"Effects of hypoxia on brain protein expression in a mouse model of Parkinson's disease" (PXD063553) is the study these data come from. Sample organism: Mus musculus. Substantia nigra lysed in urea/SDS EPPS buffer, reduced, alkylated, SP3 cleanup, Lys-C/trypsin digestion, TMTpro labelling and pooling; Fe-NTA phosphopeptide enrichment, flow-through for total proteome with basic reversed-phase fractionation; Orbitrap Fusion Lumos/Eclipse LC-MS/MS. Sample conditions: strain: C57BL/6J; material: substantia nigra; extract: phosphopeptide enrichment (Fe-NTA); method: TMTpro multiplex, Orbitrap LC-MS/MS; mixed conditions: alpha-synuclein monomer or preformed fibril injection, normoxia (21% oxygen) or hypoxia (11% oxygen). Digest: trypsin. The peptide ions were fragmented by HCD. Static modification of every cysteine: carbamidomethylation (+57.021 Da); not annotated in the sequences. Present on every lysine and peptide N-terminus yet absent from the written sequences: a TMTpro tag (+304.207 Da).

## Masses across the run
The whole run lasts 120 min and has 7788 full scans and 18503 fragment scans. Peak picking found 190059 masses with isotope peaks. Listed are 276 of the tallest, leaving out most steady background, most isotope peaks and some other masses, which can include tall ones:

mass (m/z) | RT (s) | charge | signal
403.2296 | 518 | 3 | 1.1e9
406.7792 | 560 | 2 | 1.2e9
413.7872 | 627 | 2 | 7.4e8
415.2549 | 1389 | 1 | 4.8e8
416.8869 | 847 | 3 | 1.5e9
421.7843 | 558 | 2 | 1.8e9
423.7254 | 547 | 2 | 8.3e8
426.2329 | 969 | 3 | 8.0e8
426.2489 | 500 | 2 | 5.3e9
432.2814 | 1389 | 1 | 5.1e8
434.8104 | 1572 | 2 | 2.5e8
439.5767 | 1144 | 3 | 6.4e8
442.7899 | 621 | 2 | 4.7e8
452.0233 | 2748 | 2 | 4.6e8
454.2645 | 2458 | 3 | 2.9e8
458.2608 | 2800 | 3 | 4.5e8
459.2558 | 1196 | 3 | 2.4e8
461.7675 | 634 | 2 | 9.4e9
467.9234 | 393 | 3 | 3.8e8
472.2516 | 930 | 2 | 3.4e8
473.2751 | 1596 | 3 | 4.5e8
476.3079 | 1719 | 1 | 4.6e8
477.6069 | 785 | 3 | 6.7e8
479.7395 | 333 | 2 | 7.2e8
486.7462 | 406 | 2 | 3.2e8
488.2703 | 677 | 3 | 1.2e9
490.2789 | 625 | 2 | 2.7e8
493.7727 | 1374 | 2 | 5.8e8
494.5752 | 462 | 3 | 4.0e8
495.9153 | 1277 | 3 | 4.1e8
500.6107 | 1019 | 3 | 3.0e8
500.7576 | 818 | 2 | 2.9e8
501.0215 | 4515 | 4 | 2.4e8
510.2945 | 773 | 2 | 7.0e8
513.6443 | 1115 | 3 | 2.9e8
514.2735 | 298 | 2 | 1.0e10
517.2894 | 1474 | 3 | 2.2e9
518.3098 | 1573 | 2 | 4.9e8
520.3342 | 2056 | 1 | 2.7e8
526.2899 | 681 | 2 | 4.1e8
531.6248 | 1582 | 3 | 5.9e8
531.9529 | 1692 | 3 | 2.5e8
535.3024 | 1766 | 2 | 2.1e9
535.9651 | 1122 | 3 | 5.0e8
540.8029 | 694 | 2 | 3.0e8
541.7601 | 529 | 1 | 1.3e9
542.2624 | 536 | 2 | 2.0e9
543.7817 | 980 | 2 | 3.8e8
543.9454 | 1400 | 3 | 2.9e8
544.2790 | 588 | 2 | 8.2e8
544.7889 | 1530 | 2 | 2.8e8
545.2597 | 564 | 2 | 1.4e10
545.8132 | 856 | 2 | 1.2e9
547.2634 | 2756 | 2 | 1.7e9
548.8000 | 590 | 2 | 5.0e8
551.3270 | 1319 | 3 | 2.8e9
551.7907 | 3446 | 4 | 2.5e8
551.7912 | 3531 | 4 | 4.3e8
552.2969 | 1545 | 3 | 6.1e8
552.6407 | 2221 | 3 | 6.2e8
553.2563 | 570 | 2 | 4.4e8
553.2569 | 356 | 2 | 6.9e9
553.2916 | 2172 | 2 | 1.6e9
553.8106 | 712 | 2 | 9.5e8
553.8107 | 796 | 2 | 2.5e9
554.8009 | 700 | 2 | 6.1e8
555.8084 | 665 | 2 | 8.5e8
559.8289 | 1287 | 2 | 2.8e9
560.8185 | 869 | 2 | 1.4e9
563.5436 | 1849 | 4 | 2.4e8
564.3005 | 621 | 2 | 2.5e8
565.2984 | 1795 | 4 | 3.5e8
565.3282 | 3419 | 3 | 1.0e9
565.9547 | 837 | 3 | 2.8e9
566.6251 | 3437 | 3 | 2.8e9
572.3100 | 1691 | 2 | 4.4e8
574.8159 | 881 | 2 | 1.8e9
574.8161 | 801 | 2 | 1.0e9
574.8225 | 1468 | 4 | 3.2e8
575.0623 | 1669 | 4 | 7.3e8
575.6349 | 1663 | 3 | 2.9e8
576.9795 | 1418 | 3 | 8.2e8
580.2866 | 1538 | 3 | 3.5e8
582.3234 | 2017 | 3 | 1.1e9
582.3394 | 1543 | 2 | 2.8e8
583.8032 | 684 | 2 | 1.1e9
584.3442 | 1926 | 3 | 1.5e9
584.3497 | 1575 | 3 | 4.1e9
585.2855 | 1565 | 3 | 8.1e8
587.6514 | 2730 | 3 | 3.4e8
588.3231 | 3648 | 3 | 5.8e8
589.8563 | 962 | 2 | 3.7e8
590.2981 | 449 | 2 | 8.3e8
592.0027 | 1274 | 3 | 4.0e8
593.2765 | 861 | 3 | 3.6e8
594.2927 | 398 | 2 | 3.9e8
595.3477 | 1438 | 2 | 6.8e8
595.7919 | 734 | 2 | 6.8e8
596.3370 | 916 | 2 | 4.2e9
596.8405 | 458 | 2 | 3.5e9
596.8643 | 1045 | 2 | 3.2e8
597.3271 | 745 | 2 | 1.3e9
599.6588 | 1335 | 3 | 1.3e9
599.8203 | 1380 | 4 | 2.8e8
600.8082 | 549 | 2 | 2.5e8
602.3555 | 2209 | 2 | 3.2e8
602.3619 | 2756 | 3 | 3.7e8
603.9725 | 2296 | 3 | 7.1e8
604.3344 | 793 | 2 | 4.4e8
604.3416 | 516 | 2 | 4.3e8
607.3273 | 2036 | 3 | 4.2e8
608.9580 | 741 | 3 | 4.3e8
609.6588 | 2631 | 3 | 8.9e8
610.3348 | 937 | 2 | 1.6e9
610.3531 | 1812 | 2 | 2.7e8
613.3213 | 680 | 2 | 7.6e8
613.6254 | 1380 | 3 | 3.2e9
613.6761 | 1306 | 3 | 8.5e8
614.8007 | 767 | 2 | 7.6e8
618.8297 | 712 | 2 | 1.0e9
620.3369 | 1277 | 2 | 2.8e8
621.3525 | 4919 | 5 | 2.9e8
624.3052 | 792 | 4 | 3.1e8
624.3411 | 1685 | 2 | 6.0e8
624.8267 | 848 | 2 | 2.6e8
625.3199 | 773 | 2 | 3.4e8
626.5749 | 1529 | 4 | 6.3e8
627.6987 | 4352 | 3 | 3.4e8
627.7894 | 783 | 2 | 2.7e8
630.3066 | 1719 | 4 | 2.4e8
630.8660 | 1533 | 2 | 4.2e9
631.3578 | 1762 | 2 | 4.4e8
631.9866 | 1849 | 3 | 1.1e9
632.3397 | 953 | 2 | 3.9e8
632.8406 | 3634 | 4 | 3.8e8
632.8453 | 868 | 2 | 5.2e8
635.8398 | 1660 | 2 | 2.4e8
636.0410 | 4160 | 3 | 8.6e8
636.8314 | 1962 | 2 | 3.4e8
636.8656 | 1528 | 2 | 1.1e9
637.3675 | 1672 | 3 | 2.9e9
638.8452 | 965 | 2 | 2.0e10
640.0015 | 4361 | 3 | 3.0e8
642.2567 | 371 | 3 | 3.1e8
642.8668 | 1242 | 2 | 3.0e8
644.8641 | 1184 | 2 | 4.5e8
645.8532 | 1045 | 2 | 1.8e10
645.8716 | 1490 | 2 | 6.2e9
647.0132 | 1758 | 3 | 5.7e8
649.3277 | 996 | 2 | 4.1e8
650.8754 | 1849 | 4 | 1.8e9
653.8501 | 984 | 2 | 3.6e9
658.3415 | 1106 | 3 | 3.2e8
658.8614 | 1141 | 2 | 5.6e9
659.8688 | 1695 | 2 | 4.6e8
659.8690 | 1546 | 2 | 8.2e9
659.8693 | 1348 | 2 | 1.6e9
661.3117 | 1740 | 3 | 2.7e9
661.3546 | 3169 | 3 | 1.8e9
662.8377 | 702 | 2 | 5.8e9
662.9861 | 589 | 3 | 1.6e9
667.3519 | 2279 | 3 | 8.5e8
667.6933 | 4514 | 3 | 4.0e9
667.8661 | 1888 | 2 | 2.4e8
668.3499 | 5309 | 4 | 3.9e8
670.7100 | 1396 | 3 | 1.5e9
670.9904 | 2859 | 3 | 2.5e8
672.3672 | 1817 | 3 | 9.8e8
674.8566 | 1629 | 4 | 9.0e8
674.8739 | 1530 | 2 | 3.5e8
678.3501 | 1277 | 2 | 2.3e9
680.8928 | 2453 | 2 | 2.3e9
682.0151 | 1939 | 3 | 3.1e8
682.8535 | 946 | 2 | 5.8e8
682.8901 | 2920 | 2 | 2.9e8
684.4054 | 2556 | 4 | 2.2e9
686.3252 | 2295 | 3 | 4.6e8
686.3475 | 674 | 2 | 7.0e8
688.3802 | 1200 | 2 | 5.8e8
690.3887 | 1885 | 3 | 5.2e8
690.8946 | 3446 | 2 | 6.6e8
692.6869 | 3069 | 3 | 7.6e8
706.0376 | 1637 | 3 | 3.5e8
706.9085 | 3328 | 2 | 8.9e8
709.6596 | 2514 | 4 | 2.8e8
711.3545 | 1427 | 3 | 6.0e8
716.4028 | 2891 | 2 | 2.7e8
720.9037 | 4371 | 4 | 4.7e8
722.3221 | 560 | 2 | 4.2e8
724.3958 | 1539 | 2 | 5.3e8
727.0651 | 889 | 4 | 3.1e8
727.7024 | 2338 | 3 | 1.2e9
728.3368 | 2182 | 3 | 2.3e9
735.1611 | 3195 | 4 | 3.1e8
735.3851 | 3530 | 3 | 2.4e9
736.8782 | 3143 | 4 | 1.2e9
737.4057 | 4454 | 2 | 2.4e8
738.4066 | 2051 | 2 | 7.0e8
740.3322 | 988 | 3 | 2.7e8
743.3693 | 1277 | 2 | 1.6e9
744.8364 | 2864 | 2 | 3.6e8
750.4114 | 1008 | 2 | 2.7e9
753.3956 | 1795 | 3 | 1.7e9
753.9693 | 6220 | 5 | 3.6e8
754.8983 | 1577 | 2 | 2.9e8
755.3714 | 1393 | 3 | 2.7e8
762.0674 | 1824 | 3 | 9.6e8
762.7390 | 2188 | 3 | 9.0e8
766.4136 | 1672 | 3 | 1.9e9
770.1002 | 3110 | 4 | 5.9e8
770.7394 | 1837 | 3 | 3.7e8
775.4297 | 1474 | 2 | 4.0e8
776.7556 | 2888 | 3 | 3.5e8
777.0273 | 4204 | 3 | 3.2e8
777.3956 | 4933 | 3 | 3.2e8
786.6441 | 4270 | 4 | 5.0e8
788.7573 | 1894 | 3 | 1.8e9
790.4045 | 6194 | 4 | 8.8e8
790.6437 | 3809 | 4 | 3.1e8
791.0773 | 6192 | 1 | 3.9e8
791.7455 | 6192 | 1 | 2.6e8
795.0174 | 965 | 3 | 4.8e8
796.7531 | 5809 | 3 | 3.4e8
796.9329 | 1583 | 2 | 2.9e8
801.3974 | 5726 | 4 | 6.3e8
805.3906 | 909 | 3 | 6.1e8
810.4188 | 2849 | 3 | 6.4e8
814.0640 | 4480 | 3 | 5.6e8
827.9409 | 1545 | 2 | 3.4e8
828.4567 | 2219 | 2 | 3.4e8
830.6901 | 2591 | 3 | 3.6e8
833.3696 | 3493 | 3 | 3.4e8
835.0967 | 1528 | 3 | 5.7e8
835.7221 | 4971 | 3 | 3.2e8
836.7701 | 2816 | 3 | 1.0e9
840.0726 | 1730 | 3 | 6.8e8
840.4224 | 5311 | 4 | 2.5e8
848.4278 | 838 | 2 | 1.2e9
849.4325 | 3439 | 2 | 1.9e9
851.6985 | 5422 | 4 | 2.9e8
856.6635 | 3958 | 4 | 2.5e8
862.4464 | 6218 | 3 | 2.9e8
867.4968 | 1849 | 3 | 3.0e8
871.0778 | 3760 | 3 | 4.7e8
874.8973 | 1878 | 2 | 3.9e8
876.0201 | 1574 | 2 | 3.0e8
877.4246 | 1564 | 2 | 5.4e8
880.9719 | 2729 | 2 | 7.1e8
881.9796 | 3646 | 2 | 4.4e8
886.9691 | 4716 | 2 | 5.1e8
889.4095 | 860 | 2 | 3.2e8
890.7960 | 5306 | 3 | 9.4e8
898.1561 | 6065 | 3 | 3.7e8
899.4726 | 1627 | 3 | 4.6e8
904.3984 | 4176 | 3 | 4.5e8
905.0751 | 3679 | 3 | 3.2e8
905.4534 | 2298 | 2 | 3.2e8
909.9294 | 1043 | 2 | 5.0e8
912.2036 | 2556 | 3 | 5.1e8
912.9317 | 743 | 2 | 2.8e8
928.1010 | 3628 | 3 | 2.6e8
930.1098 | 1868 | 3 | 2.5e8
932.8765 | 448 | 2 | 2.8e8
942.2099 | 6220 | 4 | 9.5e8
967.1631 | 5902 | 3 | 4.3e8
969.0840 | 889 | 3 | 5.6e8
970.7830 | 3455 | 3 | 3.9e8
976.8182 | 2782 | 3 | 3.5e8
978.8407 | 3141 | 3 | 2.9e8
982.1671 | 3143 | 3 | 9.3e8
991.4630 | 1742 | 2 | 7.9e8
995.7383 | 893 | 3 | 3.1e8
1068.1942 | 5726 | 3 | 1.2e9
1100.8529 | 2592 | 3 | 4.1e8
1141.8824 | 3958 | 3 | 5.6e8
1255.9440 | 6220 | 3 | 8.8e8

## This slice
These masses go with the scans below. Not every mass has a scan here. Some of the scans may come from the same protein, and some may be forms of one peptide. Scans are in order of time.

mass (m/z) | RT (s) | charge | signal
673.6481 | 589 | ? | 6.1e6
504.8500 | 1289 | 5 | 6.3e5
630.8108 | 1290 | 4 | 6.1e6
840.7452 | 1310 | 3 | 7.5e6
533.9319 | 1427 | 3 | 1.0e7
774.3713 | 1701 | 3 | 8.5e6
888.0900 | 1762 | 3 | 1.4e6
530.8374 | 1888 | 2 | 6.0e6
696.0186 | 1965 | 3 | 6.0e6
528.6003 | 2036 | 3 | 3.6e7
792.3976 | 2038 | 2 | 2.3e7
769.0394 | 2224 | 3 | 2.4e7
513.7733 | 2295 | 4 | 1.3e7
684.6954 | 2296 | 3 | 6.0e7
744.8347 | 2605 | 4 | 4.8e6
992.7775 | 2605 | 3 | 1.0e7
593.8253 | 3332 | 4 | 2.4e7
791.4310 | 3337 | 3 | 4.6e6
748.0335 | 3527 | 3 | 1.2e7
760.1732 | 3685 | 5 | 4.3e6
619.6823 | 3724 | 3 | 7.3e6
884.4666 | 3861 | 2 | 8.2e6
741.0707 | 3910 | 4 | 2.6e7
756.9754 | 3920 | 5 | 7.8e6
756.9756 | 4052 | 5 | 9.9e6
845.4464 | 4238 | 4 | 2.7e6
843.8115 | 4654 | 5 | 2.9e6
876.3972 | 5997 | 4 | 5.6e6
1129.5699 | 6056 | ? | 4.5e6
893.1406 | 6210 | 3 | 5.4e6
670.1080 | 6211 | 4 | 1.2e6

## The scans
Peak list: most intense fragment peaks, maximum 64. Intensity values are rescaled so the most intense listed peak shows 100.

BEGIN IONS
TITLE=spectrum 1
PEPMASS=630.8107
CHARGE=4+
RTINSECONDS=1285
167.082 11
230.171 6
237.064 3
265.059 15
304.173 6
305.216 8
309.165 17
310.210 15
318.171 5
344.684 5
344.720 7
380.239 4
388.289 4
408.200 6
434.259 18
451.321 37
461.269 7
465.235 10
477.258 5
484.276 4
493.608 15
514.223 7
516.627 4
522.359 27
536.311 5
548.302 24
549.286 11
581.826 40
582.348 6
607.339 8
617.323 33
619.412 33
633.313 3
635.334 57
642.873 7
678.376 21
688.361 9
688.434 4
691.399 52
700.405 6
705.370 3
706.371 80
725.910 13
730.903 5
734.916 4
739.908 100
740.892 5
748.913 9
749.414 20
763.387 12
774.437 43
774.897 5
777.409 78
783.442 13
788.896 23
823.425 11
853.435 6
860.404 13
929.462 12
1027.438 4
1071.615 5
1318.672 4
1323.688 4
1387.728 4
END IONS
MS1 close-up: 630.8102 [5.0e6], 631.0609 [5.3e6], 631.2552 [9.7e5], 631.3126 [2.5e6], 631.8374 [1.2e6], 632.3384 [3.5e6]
Peak assignments:
- 451.321: y1
- 522.359: y2
- 619.412: y3
- 310.210: y3++
- 434.259: b1
- 548.302: b2
- 635.334: b3
- 706.371: b4
- 777.409: b5
- 688.434: y4-H3PO4
- 344.720: y4-H3PO4++
- 380.239: y5-H3PO4++
- 1071.615: y8-H3PO4
- 536.311: y8-H3PO4++
- 642.873: y10-H3PO4++
- 691.399: y11-H3PO4++
- 774.897: y12-H3PO4++
- 823.425: y13-H3PO4++
- 617.323: b3-H2O
- 688.361: b4-H2O
- 607.339: a3
- 678.376: a4
- 749.414: a5
- 237.064: int. PS(ph)-CO
- 265.059: int. PS(ph)
- 305.216: whole tag
Sequences that fit:
* ENSAAPS(ph)PGRPQSAS(ph)PAK 99%

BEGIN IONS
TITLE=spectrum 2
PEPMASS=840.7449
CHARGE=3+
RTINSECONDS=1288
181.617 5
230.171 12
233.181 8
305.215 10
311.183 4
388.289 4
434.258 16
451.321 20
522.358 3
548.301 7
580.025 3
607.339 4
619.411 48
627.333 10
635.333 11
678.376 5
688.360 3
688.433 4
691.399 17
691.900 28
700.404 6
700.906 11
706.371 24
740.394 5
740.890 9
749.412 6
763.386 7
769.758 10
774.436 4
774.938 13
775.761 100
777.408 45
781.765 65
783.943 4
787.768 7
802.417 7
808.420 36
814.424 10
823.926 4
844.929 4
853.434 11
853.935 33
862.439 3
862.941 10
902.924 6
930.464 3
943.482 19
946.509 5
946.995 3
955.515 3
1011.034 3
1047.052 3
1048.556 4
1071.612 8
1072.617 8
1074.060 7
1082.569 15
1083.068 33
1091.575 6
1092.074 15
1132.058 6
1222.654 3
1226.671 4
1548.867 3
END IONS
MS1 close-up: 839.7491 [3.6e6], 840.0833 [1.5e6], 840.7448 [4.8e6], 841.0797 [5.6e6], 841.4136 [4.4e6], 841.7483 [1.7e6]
The same neutral mass as scan 1, at another charge and at about the same time. The peaks in common include that scan's b1, b2, b3, b4, b5, y1, y2 and y3.
Peak assignments:
- 451.321: y1
- 522.358: y2
- 619.411: y3
- 740.394: y11++
- 434.258: b1
- 548.301: b2
- 635.333: b3
- 706.371: b4
- 777.408: b5
- 688.433: y4-H3PO4
- 1071.612: y8-H3PO4
- 691.399: y11-H3PO4++
- 688.360: b4-H2O
- 943.482: b7-H3PO4
- 627.333: b10-H3PO4++
- 607.339: a3
- 678.376: a4
- 749.412: a5
- 311.183: int. PGR
- 305.215: whole tag
- 691.900: y11-H3PO4++ isotope
- 740.890: y11++ isotope
- 1072.617: y8-H3PO4 isotope
Sequences that fit:
* ENSAAPS(ph)PGRPQSAS(ph)PAK 90%
* ENSAAPS(ph)PGRPQS(ph)ASPAK 5%

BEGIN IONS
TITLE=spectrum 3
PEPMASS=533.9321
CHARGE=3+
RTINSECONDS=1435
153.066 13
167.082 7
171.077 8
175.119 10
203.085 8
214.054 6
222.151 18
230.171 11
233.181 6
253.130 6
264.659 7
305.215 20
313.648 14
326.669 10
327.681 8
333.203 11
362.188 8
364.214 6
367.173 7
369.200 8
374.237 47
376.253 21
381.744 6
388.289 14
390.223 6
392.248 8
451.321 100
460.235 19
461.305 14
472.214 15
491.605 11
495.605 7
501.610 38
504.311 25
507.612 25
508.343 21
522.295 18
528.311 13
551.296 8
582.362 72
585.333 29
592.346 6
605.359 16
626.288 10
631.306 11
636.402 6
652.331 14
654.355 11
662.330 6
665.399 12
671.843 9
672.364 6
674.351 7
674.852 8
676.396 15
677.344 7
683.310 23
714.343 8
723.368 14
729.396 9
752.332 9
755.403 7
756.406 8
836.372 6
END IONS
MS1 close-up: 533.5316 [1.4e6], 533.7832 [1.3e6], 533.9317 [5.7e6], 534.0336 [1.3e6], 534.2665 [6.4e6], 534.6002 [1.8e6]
Peak assignments:
- 451.321: y1
- 582.362: y2
- 729.396: y3
- 472.214: b1
- 626.288: b3
- 683.310: b4
- 665.399: y3-CH4SO
- 528.311: b3-H3PO4
- 585.333: b4-H3PO4
- 672.364: b5-H3PO4
- 752.332: b5-H2O
- 305.215: whole tag
Sequences that fit:
* S(ph)PGGSTM(ox)MK 99%

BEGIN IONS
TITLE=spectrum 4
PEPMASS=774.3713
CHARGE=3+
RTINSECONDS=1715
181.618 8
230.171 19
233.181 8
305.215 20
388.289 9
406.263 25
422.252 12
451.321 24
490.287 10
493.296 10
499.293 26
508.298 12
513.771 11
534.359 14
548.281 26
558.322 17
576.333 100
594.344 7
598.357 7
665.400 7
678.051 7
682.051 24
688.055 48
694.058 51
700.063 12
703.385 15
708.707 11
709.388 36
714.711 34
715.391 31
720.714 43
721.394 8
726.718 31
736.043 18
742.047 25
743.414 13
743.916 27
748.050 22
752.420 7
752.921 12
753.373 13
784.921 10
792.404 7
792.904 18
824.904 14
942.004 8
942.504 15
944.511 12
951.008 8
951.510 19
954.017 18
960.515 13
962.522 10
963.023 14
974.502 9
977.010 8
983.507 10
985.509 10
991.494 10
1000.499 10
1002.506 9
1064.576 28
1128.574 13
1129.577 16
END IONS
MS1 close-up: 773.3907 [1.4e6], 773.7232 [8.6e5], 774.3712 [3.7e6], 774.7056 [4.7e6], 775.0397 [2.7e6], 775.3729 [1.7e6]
Peak assignments:
- 451.321: y1
- 598.357: y2
- 974.502: y6
- 1128.574: y8
- 406.263: b1
- 493.296: b2
- 513.771: b6++
- 534.359: y2-CH4SO
- 665.400: y3-CH4SO
- 1064.576: y8-CH4SO
- 576.333: b3-H3PO4
- 548.281: b7-H3PO4++
- 305.215: whole tag
- 1129.577: y8 isotope
Sequences that fit:
* TST(ph)PVRS(ph)PGGSTMM(ox)K 90%

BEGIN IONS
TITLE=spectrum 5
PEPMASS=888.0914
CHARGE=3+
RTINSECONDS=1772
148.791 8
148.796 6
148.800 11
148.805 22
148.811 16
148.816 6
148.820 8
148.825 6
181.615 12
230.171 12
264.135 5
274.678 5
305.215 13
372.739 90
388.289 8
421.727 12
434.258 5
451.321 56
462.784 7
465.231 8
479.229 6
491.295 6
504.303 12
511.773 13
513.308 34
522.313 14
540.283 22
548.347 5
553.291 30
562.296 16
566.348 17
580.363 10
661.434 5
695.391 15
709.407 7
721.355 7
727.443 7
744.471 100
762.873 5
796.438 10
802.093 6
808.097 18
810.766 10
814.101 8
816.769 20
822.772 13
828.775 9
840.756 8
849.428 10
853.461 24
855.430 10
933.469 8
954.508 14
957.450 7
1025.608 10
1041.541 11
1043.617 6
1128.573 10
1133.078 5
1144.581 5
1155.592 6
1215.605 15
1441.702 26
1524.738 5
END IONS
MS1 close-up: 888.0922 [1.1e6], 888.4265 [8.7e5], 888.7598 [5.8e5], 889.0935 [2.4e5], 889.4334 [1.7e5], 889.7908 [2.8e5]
Peak assignments:
- 451.321: y1
- 566.348: y2
- 695.391: y3
- 796.438: y4
- 853.461: y5
- 954.508: y6
- 1041.541: y7
- 1128.573: y8
- 1215.605: y9
- 1441.702: y11
- 721.355: y11++
- 548.347: b2
- 274.678: b2++
- 661.434: b3
- 421.727: b4++
- 1524.738: y12-H3PO4
- 762.873: y12-H3PO4++
- 744.471: b4-H3PO4
- 372.739: b4-H3PO4++
- 511.773: b6-H2O++
- 562.296: b7-H3PO4++
- 855.430: p-H3PO4+++
- 305.215: whole tag
Sequences that fit:
* SRLT(ph)PTT(ph)PESSSTGTEDK 55%
* SRLT(ph)PT(ph)TPESSSTGTEDK 40%

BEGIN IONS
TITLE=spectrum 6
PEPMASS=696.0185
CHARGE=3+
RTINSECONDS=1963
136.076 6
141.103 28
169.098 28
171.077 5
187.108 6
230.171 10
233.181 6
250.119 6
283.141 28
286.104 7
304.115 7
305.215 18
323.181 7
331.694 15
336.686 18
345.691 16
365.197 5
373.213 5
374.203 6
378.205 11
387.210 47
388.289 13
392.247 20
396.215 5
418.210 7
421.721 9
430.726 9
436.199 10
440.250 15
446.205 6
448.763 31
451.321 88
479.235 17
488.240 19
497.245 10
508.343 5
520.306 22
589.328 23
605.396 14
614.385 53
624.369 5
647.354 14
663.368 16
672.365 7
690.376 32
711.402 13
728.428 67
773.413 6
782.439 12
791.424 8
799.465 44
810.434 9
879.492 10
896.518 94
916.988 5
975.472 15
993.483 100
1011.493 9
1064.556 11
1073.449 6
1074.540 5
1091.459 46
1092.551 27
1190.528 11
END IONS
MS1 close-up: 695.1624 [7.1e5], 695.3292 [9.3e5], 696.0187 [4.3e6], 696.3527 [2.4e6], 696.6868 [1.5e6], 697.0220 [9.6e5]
Peak assignments:
- 451.321: y1
- 614.385: y2
- 728.428: y3
- 799.465: y4
- 896.518: y5
- 448.763: y5++
- 392.247: b1
- 520.306: b2
- 1091.459: b7
- 1190.528: b8
- 711.402: y3-NH3
- 782.439: y4-NH3
- 879.492: y5-NH3
- 440.250: y5-NH3++
- 589.328: b3-H3PO4
- 690.376: b4-H3PO4
- 791.424: b5-H3PO4
- 993.483: b7-H3PO4
- 1073.449: b7-H2O
- 1092.551: b8-H3PO4
- 141.103: int. PA-CO
- 169.098: int. PA
- 283.141: int. PAN
- 286.104: int. TSD-H2O
- 304.115: int. TSD
- 446.205: int. PANY
- 136.076: Imm-Y
- 305.215: whole tag
Sequences that fit:
* SQS(ph)TTSDVPANYK 90%
* SQST(ph)TSDVPANYK 10%

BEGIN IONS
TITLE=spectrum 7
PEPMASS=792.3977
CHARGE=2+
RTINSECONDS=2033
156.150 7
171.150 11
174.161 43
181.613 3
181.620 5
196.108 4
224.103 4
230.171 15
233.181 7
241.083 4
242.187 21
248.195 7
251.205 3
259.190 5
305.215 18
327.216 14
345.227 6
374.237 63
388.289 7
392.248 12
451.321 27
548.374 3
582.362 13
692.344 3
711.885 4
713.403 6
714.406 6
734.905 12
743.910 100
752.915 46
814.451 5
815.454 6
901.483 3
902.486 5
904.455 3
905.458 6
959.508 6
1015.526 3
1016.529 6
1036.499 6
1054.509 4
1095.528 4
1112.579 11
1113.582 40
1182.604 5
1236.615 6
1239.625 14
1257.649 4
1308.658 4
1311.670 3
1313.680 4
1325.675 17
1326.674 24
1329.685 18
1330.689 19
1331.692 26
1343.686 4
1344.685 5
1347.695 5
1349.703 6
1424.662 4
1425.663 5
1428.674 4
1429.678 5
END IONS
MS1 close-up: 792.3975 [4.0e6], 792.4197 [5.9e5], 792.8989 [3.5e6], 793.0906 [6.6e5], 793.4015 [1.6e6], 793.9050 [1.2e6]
Relative to scan 3, this peptide measures about 15.99 Da lighter. Recurring here: scan 3's y1 and y2. Moved by the same mass: scan 3's y3 to 713.403.
Peak assignments:
- 451.321: y1
- 582.362: y2
- 713.403: y3
- 814.451: y4
- 901.483: y5
- 1015.526: y7
- 1112.579: y8
- 904.455: b7-H3PO4
- 305.215: whole tag
Sequences that fit:
* S(ph)PGGSTMMK 90%

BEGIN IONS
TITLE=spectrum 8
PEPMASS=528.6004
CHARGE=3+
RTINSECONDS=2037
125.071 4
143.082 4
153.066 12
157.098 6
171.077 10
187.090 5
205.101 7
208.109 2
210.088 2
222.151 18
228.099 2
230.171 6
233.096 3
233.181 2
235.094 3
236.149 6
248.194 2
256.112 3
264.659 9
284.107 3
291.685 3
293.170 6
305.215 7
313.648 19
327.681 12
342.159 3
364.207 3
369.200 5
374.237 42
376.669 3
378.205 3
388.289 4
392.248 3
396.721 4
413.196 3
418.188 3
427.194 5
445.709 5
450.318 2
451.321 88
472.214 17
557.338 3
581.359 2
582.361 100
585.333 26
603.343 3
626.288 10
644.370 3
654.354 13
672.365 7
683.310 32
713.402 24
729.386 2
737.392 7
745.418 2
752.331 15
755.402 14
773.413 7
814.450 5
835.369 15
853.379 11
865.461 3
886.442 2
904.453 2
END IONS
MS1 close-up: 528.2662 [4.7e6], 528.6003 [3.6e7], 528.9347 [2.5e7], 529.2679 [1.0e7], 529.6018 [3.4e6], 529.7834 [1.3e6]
Same neutral mass as scan 7, in a different charge state and at about the same time. The peaks in common include that scan's y1, y2, y3 and y4.
Peak assignments:
- 451.321: y1
- 582.361: y2
- 291.685: y2++
- 713.402: y3
- 814.450: y4
- 472.214: b1
- 626.288: b3
- 683.310: b4
- 585.333: b4-H3PO4
- 672.365: b5-H3PO4
- 752.331: b5-H2O
- 773.413: b6-H3PO4
- 853.379: b6-H2O
- 904.453: b7-H3PO4
- 205.101: int. TM-CO
- 233.096: int. TM
- 305.215: whole tag
Sequences that fit:
* S(ph)PGGSTMMK 99%

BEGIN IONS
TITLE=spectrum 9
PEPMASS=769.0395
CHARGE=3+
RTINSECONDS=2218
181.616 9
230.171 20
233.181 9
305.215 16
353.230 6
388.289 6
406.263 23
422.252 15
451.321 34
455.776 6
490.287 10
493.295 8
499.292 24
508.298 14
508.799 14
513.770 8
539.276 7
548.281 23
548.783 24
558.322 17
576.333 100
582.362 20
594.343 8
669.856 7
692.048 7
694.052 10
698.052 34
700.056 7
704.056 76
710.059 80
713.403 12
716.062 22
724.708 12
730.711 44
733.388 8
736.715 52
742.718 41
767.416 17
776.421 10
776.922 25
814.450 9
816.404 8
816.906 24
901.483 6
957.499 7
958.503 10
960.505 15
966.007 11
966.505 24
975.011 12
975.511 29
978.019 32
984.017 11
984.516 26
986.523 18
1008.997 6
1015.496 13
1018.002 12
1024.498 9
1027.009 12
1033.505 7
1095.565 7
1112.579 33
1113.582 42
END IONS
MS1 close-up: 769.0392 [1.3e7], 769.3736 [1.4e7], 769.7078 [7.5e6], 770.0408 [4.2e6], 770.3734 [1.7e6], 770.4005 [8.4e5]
Compared with scan 4, this peptide measures about 16.00 Da lighter. The peaks in common include scan 4's b1, b2, b6++ and y1. Shifted by that mass: that scan's y2 to 582.362, y6 to 958.503, y8 to 1112.579.
Peak assignments:
- 451.321: y1
- 582.362: y2
- 713.403: y3
- 814.450: y4
- 901.483: y5
- 958.503: y6
- 1112.579: y8
- 816.404: y12++
- 406.263: b1
- 493.295: b2
- 513.770: b6++
- 767.416: y12-H3PO4++
- 576.333: b3-H3PO4
- 548.281: b7-H3PO4++
- 353.230: int. PVR
- 305.215: whole tag
- 548.783: b7-H3PO4++ isotope
- 1113.582: y8 isotope
Sequences that fit:
* TST(ph)PVRS(ph)PGGSTMMK 98%

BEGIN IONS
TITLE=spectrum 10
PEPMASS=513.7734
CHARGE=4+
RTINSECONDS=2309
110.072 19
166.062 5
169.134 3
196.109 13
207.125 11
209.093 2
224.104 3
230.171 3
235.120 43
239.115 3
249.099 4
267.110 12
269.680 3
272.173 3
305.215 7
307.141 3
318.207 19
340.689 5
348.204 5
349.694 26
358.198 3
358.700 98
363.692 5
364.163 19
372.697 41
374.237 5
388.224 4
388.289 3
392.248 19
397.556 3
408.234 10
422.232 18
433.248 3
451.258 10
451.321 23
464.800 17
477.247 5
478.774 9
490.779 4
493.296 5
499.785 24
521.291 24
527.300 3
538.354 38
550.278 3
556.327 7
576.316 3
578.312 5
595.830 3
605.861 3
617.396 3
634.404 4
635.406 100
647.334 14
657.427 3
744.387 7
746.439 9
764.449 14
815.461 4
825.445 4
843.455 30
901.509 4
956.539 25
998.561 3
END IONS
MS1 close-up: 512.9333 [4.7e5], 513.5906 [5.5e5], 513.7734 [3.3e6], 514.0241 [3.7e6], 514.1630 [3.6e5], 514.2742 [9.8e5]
Peak assignments:
- 451.321: y1
- 538.354: y2
- 269.680: y2++
- 635.406: y3
- 318.207: y3++
- 764.449: y4
- 901.509: y5
- 451.258: y5++
- 998.561: y6
- 499.785: y6++
- 556.327: y7++
- 605.861: y8++
- 392.248: b1
- 521.291: b2
- 578.312: b3
- 617.396: y3-H2O
- 746.439: y4-H2O
- 490.779: y6-H2O++
- 647.334: b4-H3PO4
- 744.387: b5-H3PO4
- 843.455: b6-H3PO4
- 956.539: b7-H3PO4
- 595.830: b9-H3PO4++
- 493.296: a2
- 207.125: int. PH-CO
- 235.120: int. PH
- 239.115: int. HE-CO
- 249.099: int. HE-H2O
- 267.110: int. HE
- 348.204: int. LPH
- 364.163: int. PHE
- 477.247: int. LPHE
- 110.072: Imm-H
- 305.215: whole tag
Sequences that fit:
* SEGS(ph)PVLPHEPSK 99%

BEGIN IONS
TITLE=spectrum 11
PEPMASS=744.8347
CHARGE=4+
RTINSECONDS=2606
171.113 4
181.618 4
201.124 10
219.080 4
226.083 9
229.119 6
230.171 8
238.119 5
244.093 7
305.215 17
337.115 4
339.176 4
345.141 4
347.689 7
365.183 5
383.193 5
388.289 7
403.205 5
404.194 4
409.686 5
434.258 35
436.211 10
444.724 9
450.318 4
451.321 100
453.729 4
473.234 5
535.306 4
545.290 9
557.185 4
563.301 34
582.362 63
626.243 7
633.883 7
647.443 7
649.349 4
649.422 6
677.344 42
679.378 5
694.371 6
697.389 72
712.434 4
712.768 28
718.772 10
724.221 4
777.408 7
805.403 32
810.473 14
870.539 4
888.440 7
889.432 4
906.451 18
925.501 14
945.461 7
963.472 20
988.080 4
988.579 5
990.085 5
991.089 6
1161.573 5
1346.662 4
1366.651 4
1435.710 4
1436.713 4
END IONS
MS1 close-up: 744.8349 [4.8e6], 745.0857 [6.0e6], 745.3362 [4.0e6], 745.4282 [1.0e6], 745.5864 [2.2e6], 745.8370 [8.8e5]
Peak assignments:
- 451.321: y1
- 582.362: y2
- 697.389: y3
- 810.473: y4
- 925.501: y5
- 434.258: b1
- 563.301: b2
- 677.344: b3
- 805.403: b4
- 906.451: b5
- 963.472: b6
- 1161.573: b8
- 679.378: y3-H2O
- 1435.710: y10-H3PO4
- 545.290: b2-H2O
- 888.440: b5-H2O
- 889.432: b5-NH3
- 945.461: b6-H2O
- 535.306: a2
- 649.349: a3
- 777.408: a4
- 201.124: int. DL-CO
- 226.083: int. EN-H2O
- 229.119: int. DL
- 244.093: int. EN
- 345.141: int. DTQ
- 724.221: int. PS(ph)DTQD
- 305.215: whole tag
- 1436.713: y10-H3PO4 isotope
Sequences that fit:
* EENQTGPTTT(ph)PS(ph)DTQDLDMK 50%
* EENQTGPTT(ph)T(ph)PSDTQDLDMK 15%
* EENQTGPTTT(ph)PSDT(ph)QDLDMK 15%
* EENQTGPTT(ph)TPS(ph)DTQDLDMK 10%

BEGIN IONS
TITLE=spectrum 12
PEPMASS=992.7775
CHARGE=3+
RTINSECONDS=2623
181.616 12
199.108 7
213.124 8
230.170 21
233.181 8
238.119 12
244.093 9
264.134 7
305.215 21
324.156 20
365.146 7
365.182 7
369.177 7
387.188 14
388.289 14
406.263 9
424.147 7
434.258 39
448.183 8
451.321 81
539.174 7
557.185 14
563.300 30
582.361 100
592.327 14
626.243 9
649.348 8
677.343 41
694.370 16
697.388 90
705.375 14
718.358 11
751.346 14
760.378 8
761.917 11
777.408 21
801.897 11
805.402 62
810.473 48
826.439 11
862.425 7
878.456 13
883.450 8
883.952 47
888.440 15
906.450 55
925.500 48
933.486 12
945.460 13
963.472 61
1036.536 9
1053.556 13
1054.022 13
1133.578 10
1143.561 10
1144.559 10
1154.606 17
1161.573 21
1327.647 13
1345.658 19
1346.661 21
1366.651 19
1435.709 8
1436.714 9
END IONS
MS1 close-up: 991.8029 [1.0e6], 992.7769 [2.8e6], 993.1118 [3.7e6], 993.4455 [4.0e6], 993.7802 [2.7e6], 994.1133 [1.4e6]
Peak assignments:
- 451.321: y1
- 582.361: y2
- 697.388: y3
- 810.473: y4
- 925.500: y5
- 1053.556: y6
- 1154.606: y7
- 434.258: b1
- 563.300: b2
- 677.343: b3
- 805.402: b4
- 906.450: b5
- 963.472: b6
- 1161.573: b8
- 1036.536: y6-NH3
- 1435.709: y10-H3PO4
- 718.358: y10-H3PO4++
- 888.440: b5-H2O
- 945.460: b6-H2O
- 1143.561: b8-H2O
- 1345.658: b10-H3PO4
- 406.263: a1
- 649.348: a3
- 777.408: a4
- 878.456: a5
- 1133.578: a8
- 199.108: int. PT
- 244.093: int. EN
- 305.215: whole tag
- 1144.559: b8-H2O isotope
- 1346.661: b10-H3PO4 isotope
- 1436.714: y10-H3PO4 isotope
Sequences that fit:
* EENQTGPTTT(ph)PS(ph)DTQDLDMK 85%
* EENQTGPTT(ph)TPS(ph)DTQDLDMK 10%

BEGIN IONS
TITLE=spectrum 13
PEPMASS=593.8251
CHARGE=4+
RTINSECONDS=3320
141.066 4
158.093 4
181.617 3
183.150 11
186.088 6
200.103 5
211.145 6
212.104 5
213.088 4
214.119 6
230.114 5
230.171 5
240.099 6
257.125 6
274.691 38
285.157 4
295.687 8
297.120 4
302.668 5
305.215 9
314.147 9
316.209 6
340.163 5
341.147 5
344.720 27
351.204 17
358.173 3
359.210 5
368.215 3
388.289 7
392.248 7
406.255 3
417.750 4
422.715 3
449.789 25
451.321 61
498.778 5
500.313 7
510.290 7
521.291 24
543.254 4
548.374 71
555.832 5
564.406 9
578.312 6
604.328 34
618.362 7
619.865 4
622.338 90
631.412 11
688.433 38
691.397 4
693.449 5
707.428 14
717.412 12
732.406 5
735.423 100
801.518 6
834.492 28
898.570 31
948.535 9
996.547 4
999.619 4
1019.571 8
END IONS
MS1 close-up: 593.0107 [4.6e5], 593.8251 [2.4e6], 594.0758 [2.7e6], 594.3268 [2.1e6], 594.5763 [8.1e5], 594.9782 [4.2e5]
Peak assignments:
- 451.321: y1
- 548.374: y2
- 274.691: y2++
- 996.547: y6
- 498.778: y6++
- 392.248: b1
- 521.291: b2
- 622.338: b3
- 735.423: b4
- 834.492: b5
- 948.535: b6
- 1019.571: b7
- 631.412: y3-H3PO4
- 316.209: y3-H3PO4++
- 688.433: y4-H3PO4
- 344.720: y4-H3PO4++
- 801.518: y5-H3PO4
- 898.570: y6-H3PO4
- 449.789: y6-H3PO4++
- 999.619: y7-H3PO4
- 500.313: y7-H3PO4++
- 604.328: b3-H2O
- 717.412: b4-H2O
- 707.428: a4
- 158.093: int. NA-CO
- 183.150: int. PL-CO
- 186.088: int. NA
- 200.103: int. AQ
- 211.145: int. PL
- 212.104: int. QT-H2O
- 214.119: int. VN
- 230.114: int. QT
- 257.125: int. QQ
- 285.157: int. VNA
- 314.147: int. NAQ
- 340.163: int. QQT-H2O
- 358.173: int. QQT
- 305.215: whole tag
Sequences that fit:
* SETLVNAQQTPLGT(ph)PK 99%

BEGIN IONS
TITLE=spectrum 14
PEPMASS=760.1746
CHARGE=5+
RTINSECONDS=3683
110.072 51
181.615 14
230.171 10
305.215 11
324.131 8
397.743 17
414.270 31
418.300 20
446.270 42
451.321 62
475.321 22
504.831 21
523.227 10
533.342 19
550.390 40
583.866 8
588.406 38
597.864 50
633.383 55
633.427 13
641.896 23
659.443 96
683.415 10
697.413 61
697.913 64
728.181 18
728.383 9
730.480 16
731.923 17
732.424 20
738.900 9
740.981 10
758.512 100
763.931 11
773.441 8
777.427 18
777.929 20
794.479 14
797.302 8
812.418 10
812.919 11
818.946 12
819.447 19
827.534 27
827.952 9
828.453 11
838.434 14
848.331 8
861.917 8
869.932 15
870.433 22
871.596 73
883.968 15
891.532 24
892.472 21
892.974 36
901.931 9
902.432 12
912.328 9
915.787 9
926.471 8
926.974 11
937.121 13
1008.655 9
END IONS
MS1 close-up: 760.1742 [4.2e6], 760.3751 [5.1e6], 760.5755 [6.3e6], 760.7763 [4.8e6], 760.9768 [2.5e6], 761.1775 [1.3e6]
Peak assignments:
- 451.321: y1
- 550.390: y2
- 794.479: y4
- 397.743: y4++
- 891.532: y5
- 446.270: y5++
- 418.300: b1
- 475.321: b2
- 588.406: b3
- 659.443: b4
- 758.512: b5
- 871.596: b6
- 1008.655: b7
- 504.831: b7++
- 533.342: b8++
- 597.864: b9++
- 633.383: b10++
- 777.427: b12++
- 827.952: b13++
- 892.472: b14++
- 633.427: y3-CH4SO
- 730.480: y4-CH4SO
- 827.534: y5-CH4SO
- 414.270: y5-CH4SO++
- 901.931: y13-H3PO4++
- 818.946: b13-H2O++
- 324.131: int. HGE
- 110.072: Imm-H
- 305.215: whole tag
- 777.929: b12++ isotope
- 819.447: b13-H2O++ isotope
- 828.453: b13++ isotope
- 892.974: b14++ isotope
- 902.432: y13-H3PO4++ isotope
Sequences that fit:
* LGLAVIHGEAQCTELDM(ox)DDGRHS(ph)PPM(ox)VK 98%

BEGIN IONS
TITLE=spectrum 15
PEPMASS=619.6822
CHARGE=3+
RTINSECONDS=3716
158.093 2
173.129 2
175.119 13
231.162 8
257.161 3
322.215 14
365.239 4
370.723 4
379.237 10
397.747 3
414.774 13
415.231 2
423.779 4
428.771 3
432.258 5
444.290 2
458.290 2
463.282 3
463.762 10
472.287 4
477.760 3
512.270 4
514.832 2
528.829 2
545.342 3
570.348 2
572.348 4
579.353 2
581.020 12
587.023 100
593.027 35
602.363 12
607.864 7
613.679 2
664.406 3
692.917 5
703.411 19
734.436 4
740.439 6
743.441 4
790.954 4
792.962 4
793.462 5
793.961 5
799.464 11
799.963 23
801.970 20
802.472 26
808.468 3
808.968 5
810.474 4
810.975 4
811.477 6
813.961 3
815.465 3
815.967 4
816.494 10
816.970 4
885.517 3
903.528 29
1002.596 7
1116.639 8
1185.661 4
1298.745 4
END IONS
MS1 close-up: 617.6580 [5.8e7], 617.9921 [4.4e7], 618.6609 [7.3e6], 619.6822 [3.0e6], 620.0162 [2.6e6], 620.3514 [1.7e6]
Peak assignments:
- 175.119: y1
- 432.258: y4
- 545.342: y5
- 602.363: y6
- 703.411: y7
- 816.494: y8
- 903.528: y9
- 1002.596: y10
- 1116.639: y11
- 231.162: b1++
- 477.760: b5++
- 158.093: y1-NH3
- 257.161: y2-NH3
- 415.231: y4-NH3
- 799.464: y8-NH3
- 885.517: y9-H2O
- 1185.661: y12-H3PO4
- 1298.745: y13-H3PO4
- 322.215: b3-H3PO4++
- 379.237: b4-H3PO4++
- 428.771: b5-H3PO4++
- 472.287: b6-H3PO4++
- 512.270: b6-H2O++
- 528.829: b7-H3PO4++
- 579.353: b8-H3PO4++
- 607.864: b9-H3PO4++
- 664.406: b10-H3PO4++
- 692.917: b11-H3PO4++
- 743.441: b12-H3PO4++
- 587.023: p-H3PO4+++
- 613.679: p-H2O+++
Sequences that fit:
* RLS(ph)NVSLTGLGTVR 99%

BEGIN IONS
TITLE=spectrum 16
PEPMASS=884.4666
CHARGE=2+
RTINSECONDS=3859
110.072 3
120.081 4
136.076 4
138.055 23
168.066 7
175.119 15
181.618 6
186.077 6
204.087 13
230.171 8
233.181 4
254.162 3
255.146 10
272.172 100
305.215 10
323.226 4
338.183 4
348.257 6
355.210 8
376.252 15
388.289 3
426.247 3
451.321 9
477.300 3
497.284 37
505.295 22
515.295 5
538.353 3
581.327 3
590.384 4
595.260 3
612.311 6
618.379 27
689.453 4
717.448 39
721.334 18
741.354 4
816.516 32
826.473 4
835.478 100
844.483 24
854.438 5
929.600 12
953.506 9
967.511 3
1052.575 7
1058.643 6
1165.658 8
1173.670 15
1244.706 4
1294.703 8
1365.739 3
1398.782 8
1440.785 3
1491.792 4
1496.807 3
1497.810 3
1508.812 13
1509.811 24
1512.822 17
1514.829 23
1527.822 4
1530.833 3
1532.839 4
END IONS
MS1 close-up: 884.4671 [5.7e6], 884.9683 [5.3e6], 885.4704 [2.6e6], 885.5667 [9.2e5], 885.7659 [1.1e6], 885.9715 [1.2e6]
Peak assignments:
- 175.119: y1
- 272.172: y2
- 595.260: y5
- 376.252: b1
- 505.295: b2
- 618.379: b3
- 717.448: b4
- 816.516: b5
- 929.600: b6
- 1058.643: b7
- 1173.670: b8
- 1244.706: b9
- 254.162: y2-H2O
- 255.146: y2-NH3
- 355.210: y3-H3PO4
- 426.247: y4-H3PO4
- 497.284: y5-H3PO4
- 612.311: y6-H3PO4
- 741.354: y7-H3PO4
- 854.438: y8-H3PO4
- 953.506: y9-H3PO4
- 1052.575: y10-H3PO4
- 1165.658: y11-H3PO4
- 1294.703: y12-H3PO4
- 1398.782: b11-H3PO4
- 348.257: a1
- 477.300: a2
- 590.384: a3
- 689.453: a4
- 835.478: p-H3PO4++
- 305.215: whole tag
Sequences that fit:
* AELVVIEDAAT(ph)PR 99%

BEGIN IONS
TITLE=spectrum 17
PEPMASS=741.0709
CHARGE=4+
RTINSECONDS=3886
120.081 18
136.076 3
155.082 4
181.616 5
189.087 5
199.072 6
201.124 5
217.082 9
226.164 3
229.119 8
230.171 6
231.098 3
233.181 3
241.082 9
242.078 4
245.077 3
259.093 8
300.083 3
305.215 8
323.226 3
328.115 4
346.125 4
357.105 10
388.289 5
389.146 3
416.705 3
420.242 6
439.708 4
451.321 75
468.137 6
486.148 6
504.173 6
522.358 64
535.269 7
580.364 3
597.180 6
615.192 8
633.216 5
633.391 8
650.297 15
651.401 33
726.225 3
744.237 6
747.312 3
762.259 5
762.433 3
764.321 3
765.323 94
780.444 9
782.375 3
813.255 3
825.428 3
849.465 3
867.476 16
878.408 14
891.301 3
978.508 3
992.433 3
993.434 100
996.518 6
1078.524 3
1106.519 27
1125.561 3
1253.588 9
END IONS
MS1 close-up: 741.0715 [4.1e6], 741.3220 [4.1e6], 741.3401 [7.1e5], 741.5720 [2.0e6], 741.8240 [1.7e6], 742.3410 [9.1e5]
Peak assignments:
- 451.321: y1
- 226.164: y1++
- 522.358: y2
- 651.401: y3
- 780.444: y4
- 867.476: y5
- 996.518: y6
- 1125.561: y7
- 420.242: b1
- 535.269: b2
- 650.297: b3
- 765.323: b4
- 878.408: b5
- 993.434: b6
- 1106.519: b7
- 1253.588: b8
- 633.391: y3-H2O
- 762.433: y4-H2O
- 849.465: y5-H2O
- 978.508: y6-H2O
- 747.312: b4-H2O
- 1078.524: a7
- 189.087: int. ES-CO
- 199.072: int. ES-H2O
- 201.124: int. DI-CO
- 217.082: int. ES
- 229.119: int. DI
- 231.098: int. EE-CO
- 241.082: int. EE-H2O
- 245.077: int. DE
- 259.093: int. EE
- 328.115: int. EES-H2O
- 346.125: int. EES
- 120.081: Imm-F
- 305.215: whole tag
Sequences that fit:
* DDDDIDLFGS(ph)DDEEESEEAK 99%

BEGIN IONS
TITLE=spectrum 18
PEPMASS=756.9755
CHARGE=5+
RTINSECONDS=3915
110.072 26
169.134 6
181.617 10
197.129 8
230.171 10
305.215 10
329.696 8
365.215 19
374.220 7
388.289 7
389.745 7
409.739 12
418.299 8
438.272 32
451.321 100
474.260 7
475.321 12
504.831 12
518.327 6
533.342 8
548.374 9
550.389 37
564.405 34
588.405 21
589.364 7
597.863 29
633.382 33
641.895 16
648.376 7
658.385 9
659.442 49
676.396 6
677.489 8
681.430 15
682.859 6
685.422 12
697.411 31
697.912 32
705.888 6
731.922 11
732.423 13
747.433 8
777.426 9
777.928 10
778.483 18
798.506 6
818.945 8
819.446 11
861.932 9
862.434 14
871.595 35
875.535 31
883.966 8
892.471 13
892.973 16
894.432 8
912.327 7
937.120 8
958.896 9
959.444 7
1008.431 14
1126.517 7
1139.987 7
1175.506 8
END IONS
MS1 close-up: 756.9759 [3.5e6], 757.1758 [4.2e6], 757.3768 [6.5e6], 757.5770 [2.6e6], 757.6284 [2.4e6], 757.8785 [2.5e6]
Relative to scan 14, the neutral mass is about 16.00 Da lighter. Shared peaks include scan 14's b7++, b8++, b9++, b10++, b12++, b14++, y1 and y2. Moved by the same mass, divided by the ion's charge: scan 14's y4 to 778.483, y4++ to 389.745, y5 to 875.535, y5++ to 438.272.
Peak assignments:
- 451.321: y1
- 550.389: y2
- 681.430: y3
- 778.483: y4
- 389.745: y4++
- 875.535: y5
- 438.272: y5++
- 418.299: b1
- 475.321: b2
- 588.405: b3
- 659.442: b4
- 871.595: b6
- 504.831: b7++
- 533.342: b8++
- 597.863: b9++
- 633.382: b10++
- 697.411: b11++
- 777.426: b12++
- 892.471: b14++
- 818.945: b13-H2O++
- 883.966: b14-NH3++
- 110.072: Imm-H
- 305.215: whole tag
- 697.912: b11++ isotope
- 777.928: b12++ isotope
- 819.446: b13-H2O++ isotope
- 892.973: b14++ isotope
Sequences that fit:
* LGLAVIHGEAQCTELDM(ox)DDGRHS(ph)PPMVK 85%
* LGLAVIHGEAQCT(ph)ELDM(ox)DDGRHSPPMVK 10%

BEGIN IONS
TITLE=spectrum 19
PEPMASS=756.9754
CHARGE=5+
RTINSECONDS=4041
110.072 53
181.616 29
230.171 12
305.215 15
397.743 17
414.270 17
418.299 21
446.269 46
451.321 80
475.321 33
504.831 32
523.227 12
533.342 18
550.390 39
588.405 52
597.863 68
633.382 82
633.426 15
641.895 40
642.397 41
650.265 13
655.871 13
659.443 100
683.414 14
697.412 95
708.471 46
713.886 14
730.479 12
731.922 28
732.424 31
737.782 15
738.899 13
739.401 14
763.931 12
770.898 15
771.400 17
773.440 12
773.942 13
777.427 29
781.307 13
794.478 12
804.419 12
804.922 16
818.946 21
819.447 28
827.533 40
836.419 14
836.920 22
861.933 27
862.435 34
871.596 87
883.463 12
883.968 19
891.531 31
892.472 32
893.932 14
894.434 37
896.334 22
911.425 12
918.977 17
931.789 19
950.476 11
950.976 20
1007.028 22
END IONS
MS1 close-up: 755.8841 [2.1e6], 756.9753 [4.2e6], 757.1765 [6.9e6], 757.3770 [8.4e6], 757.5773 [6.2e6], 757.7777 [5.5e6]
Same precursor as scan 18, but 2 min later. A modification may sit on another residue here, which would move the fragments between the two sites. Shared peaks include scan 18's b7++, b8++, b9++, b10++, b12++, b14++, y1 and y2.
Peak assignments:
- 451.321: y1
- 550.390: y2
- 794.478: y4
- 397.743: y4++
- 891.531: y5
- 446.269: y5++
- 418.299: b1
- 475.321: b2
- 588.405: b3
- 659.443: b4
- 871.596: b6
- 504.831: b7++
- 533.342: b8++
- 597.863: b9++
- 633.382: b10++
- 777.427: b12++
- 892.472: b14++
- 633.426: y3-CH4SO
- 730.479: y4-CH4SO
- 827.533: y5-CH4SO
- 414.270: y5-CH4SO++
- 655.871: y9-H3PO4++
- 770.898: y11-H3PO4++
- 836.419: y12-H3PO4++
- 893.932: y13-H3PO4++
- 950.476: y14-H3PO4++
- 818.946: b13-H2O++
- 883.463: b14-H2O++
- 110.072: Imm-H
- 305.215: whole tag
- 771.400: y11-H3PO4++ isotope
- 819.447: b13-H2O++ isotope
- 836.920: y12-H3PO4++ isotope
- 883.968: b14-H2O++ isotope
- 950.976: y14-H3PO4++ isotope
Sequences that fit:
* LGLAVIHGEAQCTELDMDDGRHS(ph)PPM(ox)VK 99%

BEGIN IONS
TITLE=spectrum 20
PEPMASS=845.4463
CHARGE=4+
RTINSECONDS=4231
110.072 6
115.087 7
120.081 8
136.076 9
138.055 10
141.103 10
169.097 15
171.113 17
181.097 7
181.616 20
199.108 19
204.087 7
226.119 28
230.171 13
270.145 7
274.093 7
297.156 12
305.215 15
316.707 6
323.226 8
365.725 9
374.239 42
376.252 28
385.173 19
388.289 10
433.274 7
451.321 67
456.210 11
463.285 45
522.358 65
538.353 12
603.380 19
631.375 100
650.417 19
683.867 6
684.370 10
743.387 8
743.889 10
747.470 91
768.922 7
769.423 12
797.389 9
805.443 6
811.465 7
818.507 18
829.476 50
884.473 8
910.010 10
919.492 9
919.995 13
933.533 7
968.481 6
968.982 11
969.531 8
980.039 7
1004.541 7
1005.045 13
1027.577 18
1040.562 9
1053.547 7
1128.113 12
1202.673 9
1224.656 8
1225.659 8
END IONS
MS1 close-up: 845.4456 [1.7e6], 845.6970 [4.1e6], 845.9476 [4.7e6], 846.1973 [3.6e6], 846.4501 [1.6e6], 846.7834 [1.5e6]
Peak assignments:
- 451.321: y1
- 538.353: y2
- 1224.656: b7
- 120.081: Imm-F
- 136.076: Imm-Y
- 305.215: whole tag
- 1225.659: b7 isotope
Sequences that fit:
* SWYQELLAALQFCAGEALNEELSK 60%
* ASPAHTWLCKPMSAHSDQQVSK 15%
* something else 25%

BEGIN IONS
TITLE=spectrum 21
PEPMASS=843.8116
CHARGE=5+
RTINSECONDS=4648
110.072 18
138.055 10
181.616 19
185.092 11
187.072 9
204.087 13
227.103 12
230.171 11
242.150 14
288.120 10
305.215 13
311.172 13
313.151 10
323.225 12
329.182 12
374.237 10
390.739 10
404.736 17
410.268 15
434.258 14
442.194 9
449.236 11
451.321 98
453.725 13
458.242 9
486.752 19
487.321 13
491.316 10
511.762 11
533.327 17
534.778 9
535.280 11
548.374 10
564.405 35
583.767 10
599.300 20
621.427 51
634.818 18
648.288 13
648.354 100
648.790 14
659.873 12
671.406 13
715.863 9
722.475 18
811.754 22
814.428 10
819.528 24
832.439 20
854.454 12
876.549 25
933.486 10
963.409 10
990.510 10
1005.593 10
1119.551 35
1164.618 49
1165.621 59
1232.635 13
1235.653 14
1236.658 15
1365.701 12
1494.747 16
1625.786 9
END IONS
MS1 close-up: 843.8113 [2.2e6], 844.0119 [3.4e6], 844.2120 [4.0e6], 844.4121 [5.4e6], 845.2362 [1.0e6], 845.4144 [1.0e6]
Peak assignments:
- 451.321: y1
- 564.405: y2
- 621.427: y3
- 722.475: y4
- 819.528: y5
- 410.268: y5++
- 876.549: y6
- 1005.593: y7
- 434.258: b1
- 533.327: b2
- 648.354: b3
- 832.439: b5
- 933.486: b6
- 990.510: b7
- 1119.551: b8
- 1232.635: b9
- 814.428: b5-H2O
- 185.092: int. PS
- 187.072: int. GE
- 227.103: int. PE
- 242.150: int. LQ
- 288.120: int. TGE
- 313.151: int. PSQ
- 442.194: int. PSQE
- 305.215: whole tag
Sequences that fit:
* EVDPSTGELQS(ph)LQMPESEGPSSLDPSQEGPTGLK 35%
* EVDPSTGELQSLQMPES(ph)EGPSSLDPSQEGPTGLK 15%
* EVDPSTGELQSLQMPESEGPS(ph)SLDPSQEGPTGLK 15%
* EVDPSTGELQSLQMPESEGPSSLDPS(ph)QEGPTGLK 15%
* something else 20%

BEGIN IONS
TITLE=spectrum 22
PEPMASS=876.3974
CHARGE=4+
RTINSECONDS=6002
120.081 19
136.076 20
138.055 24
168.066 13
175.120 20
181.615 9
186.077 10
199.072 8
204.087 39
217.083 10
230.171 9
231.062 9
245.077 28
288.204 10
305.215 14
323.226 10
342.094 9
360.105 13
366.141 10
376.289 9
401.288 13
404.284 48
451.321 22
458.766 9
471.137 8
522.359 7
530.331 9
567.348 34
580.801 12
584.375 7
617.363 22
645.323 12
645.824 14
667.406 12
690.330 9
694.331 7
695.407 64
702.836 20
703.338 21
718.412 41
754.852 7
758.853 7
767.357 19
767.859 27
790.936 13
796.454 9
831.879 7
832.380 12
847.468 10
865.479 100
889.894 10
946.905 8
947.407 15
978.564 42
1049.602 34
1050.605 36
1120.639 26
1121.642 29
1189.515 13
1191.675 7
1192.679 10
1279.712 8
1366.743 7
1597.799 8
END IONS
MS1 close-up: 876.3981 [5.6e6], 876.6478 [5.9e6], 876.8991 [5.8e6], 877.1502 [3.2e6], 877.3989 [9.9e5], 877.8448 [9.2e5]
Peak assignments:
- 175.120: y1
- 288.204: y2
- 401.288: y3
- 530.331: y4
- 617.363: y5
- 718.412: y6
- 865.479: y7
- 978.564: y8
- 1049.602: y9
- 1120.639: y10
- 1191.675: y11
- 404.284: b1
- 567.348: b2
- 695.407: b3
- 796.454: b4
- 847.468: y7-H2O
- 376.289: a1
- 667.406: a3
- 199.072: int. TD-H2O
- 217.083: int. TD
- 231.062: int. DD
- 245.077: int. DE
- 342.094: int. DED-H2O
- 360.105: int. DED
- 120.081: Imm-F
- 136.076: Imm-Y
- 305.215: whole tag
- 1050.605: y9 isotope
- 1121.642: y10 isotope
- 1192.679: y11 isotope
Sequences that fit:
* VYQTS(ph)PTDEDEEDDESSAAALFTSELLR 95%

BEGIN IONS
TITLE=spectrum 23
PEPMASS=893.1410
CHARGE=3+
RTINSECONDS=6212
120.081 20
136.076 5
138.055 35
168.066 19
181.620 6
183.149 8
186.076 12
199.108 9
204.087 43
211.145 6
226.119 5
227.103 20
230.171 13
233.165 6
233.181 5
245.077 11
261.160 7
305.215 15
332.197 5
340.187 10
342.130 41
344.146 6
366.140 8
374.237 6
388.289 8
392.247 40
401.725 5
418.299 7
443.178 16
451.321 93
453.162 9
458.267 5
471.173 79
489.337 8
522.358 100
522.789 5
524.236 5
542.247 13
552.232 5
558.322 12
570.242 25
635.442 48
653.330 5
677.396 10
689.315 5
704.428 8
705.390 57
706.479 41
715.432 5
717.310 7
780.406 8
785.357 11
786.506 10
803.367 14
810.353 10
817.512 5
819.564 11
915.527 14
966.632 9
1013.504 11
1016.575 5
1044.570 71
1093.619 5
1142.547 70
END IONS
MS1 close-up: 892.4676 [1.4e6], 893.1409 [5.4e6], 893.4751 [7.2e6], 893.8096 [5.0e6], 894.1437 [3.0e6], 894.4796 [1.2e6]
Peak assignments:
- 451.321: y1
- 522.358: y2
- 635.442: y3
- 706.479: y4
- 819.564: y5
- 966.632: y6
- 392.247: b1
- 803.367: b4
- 1013.504: b6
- 1142.547: b7
- 558.322: b3-H3PO4
- 705.390: b4-H3PO4
- 785.357: b4-H2O
- 915.527: b6-H3PO4
- 1044.570: b7-H3PO4
- 183.149: int. PL-CO
- 199.108: int. EP-CO
- 211.145: int. PL
- 227.103: int. EP
- 233.165: int. FL-CO
- 245.077: int. ED
- 261.160: int. FL
- 332.197: int. FLA
- 340.187: int. PLE
- 342.130: int. PED
- 344.146: int. DEV
- 471.173: int. EPED
- 570.242: int. PEDEV
- 717.310: int. PEDEVF
- 120.081: Imm-F
- 305.215: whole tag
Sequences that fit:
* SPS(ph)FPLEPEDEVFLAIAK 85%
* S(ph)PSFPLEPEDEVFLAIAK 15%

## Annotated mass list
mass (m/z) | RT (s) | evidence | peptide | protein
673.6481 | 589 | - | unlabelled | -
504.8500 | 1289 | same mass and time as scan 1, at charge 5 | ENSAAPS(ph)PGRPQSAS(ph)PAK | Palm
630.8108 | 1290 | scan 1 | ENSAAPS(ph)PGRPQSAS(ph)PAK | Palm
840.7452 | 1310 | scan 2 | ENSAAPS(ph)PGRPQSAS(ph)PAK (site uncertain) | Palm
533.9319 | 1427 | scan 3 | S(ph)PGGSTM(ox)MK | Palm
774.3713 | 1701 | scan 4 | TST(ph)PVRS(ph)PGGSTMM(ox)K | Palm
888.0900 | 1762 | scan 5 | SRLT(ph)PTT(ph)PESSSTGTEDK (site uncertain) | Sqstm1
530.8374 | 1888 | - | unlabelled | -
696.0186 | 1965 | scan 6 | SQS(ph)TTSDVPANYK (site uncertain) | Tbc1d22b
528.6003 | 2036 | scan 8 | S(ph)PGGSTMMK | Palm
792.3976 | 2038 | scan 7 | S(ph)PGGSTMMK | Palm
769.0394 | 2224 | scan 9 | TST(ph)PVRS(ph)PGGSTMMK | Palm
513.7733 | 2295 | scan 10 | SEGS(ph)PVLPHEPSK | Tnik
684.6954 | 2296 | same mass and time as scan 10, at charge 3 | SEGS(ph)PVLPHEPSK | Tnik
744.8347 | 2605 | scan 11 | EENQTGPTTT(ph)PS(ph)DTQDLDMK (site uncertain) | Palm
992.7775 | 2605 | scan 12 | EENQTGPTTT(ph)PS(ph)DTQDLDMK (site uncertain) | Palm
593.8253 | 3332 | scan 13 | SETLVNAQQTPLGT(ph)PK | Palm
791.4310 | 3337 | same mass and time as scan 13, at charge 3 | SETLVNAQQTPLGT(ph)PK | Palm
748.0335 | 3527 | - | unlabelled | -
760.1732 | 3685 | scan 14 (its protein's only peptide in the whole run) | LGLAVIHGEAQCTELDM(ox)DDGRHS(ph)PPM(ox)VK | Prpsap1 (rests on one peptide)
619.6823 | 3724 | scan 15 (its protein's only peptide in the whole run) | RLS(ph)NVSLTGLGTVR | Prkd1 (rests on one peptide)
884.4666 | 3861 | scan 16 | AELVVIEDAAT(ph)PR | Palm
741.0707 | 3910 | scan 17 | DDDDIDLFGS(ph)DDEEESEEAK | Eef1b
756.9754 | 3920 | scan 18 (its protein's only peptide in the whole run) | LGLAVIHGEAQCTELDM(ox)DDGRHS(ph)PPMVK (site uncertain) | Prpsap1 (rests on one peptide)
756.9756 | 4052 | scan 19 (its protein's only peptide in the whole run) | LGLAVIHGEAQCTELDMDDGRHS(ph)PPM(ox)VK | Prpsap1 (rests on one peptide)
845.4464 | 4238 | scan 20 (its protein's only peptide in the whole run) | SWYQELLAALQFCAGEALNEELSK (uncertain) | Pik3c2g, if the peptide is right (rests on one peptide)
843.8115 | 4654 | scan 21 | EVDPSTGELQS(ph)LQMPESEGPSSLDPSQEGPTGLK (only a guess) | Sqstm1, if the peptide is right
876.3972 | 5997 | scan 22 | VYQTS(ph)PTDEDEEDDESSAAALFTSELLR | Tnik
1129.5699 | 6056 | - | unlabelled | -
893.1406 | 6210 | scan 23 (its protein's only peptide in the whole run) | SPS(ph)FPLEPEDEVFLAIAK (site uncertain) | Tbc1d7 (rests on one peptide)
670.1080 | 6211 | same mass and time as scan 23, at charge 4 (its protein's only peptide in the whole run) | SPS(ph)FPLEPEDEVFLAIAK (site uncertain) | Tbc1d7 (rests on one peptide)

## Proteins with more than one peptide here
- Scans 1, 2, 3, 4, 7, 8, 9, 11, 12, 13 and 16: 6 peptides of Paralemmin-1 (Palm, Q9Z0P4). These scans cover residues 110-127, 132-147, 151-165, 325-337 and 354-373 of its 383 residues.
- Scans 10 and 22: 2 peptides of Traf2 and NCK-interacting protein kinase (Tnik, P83510). These scans cover residues 737-749 and 944-971 of its 1323 residues.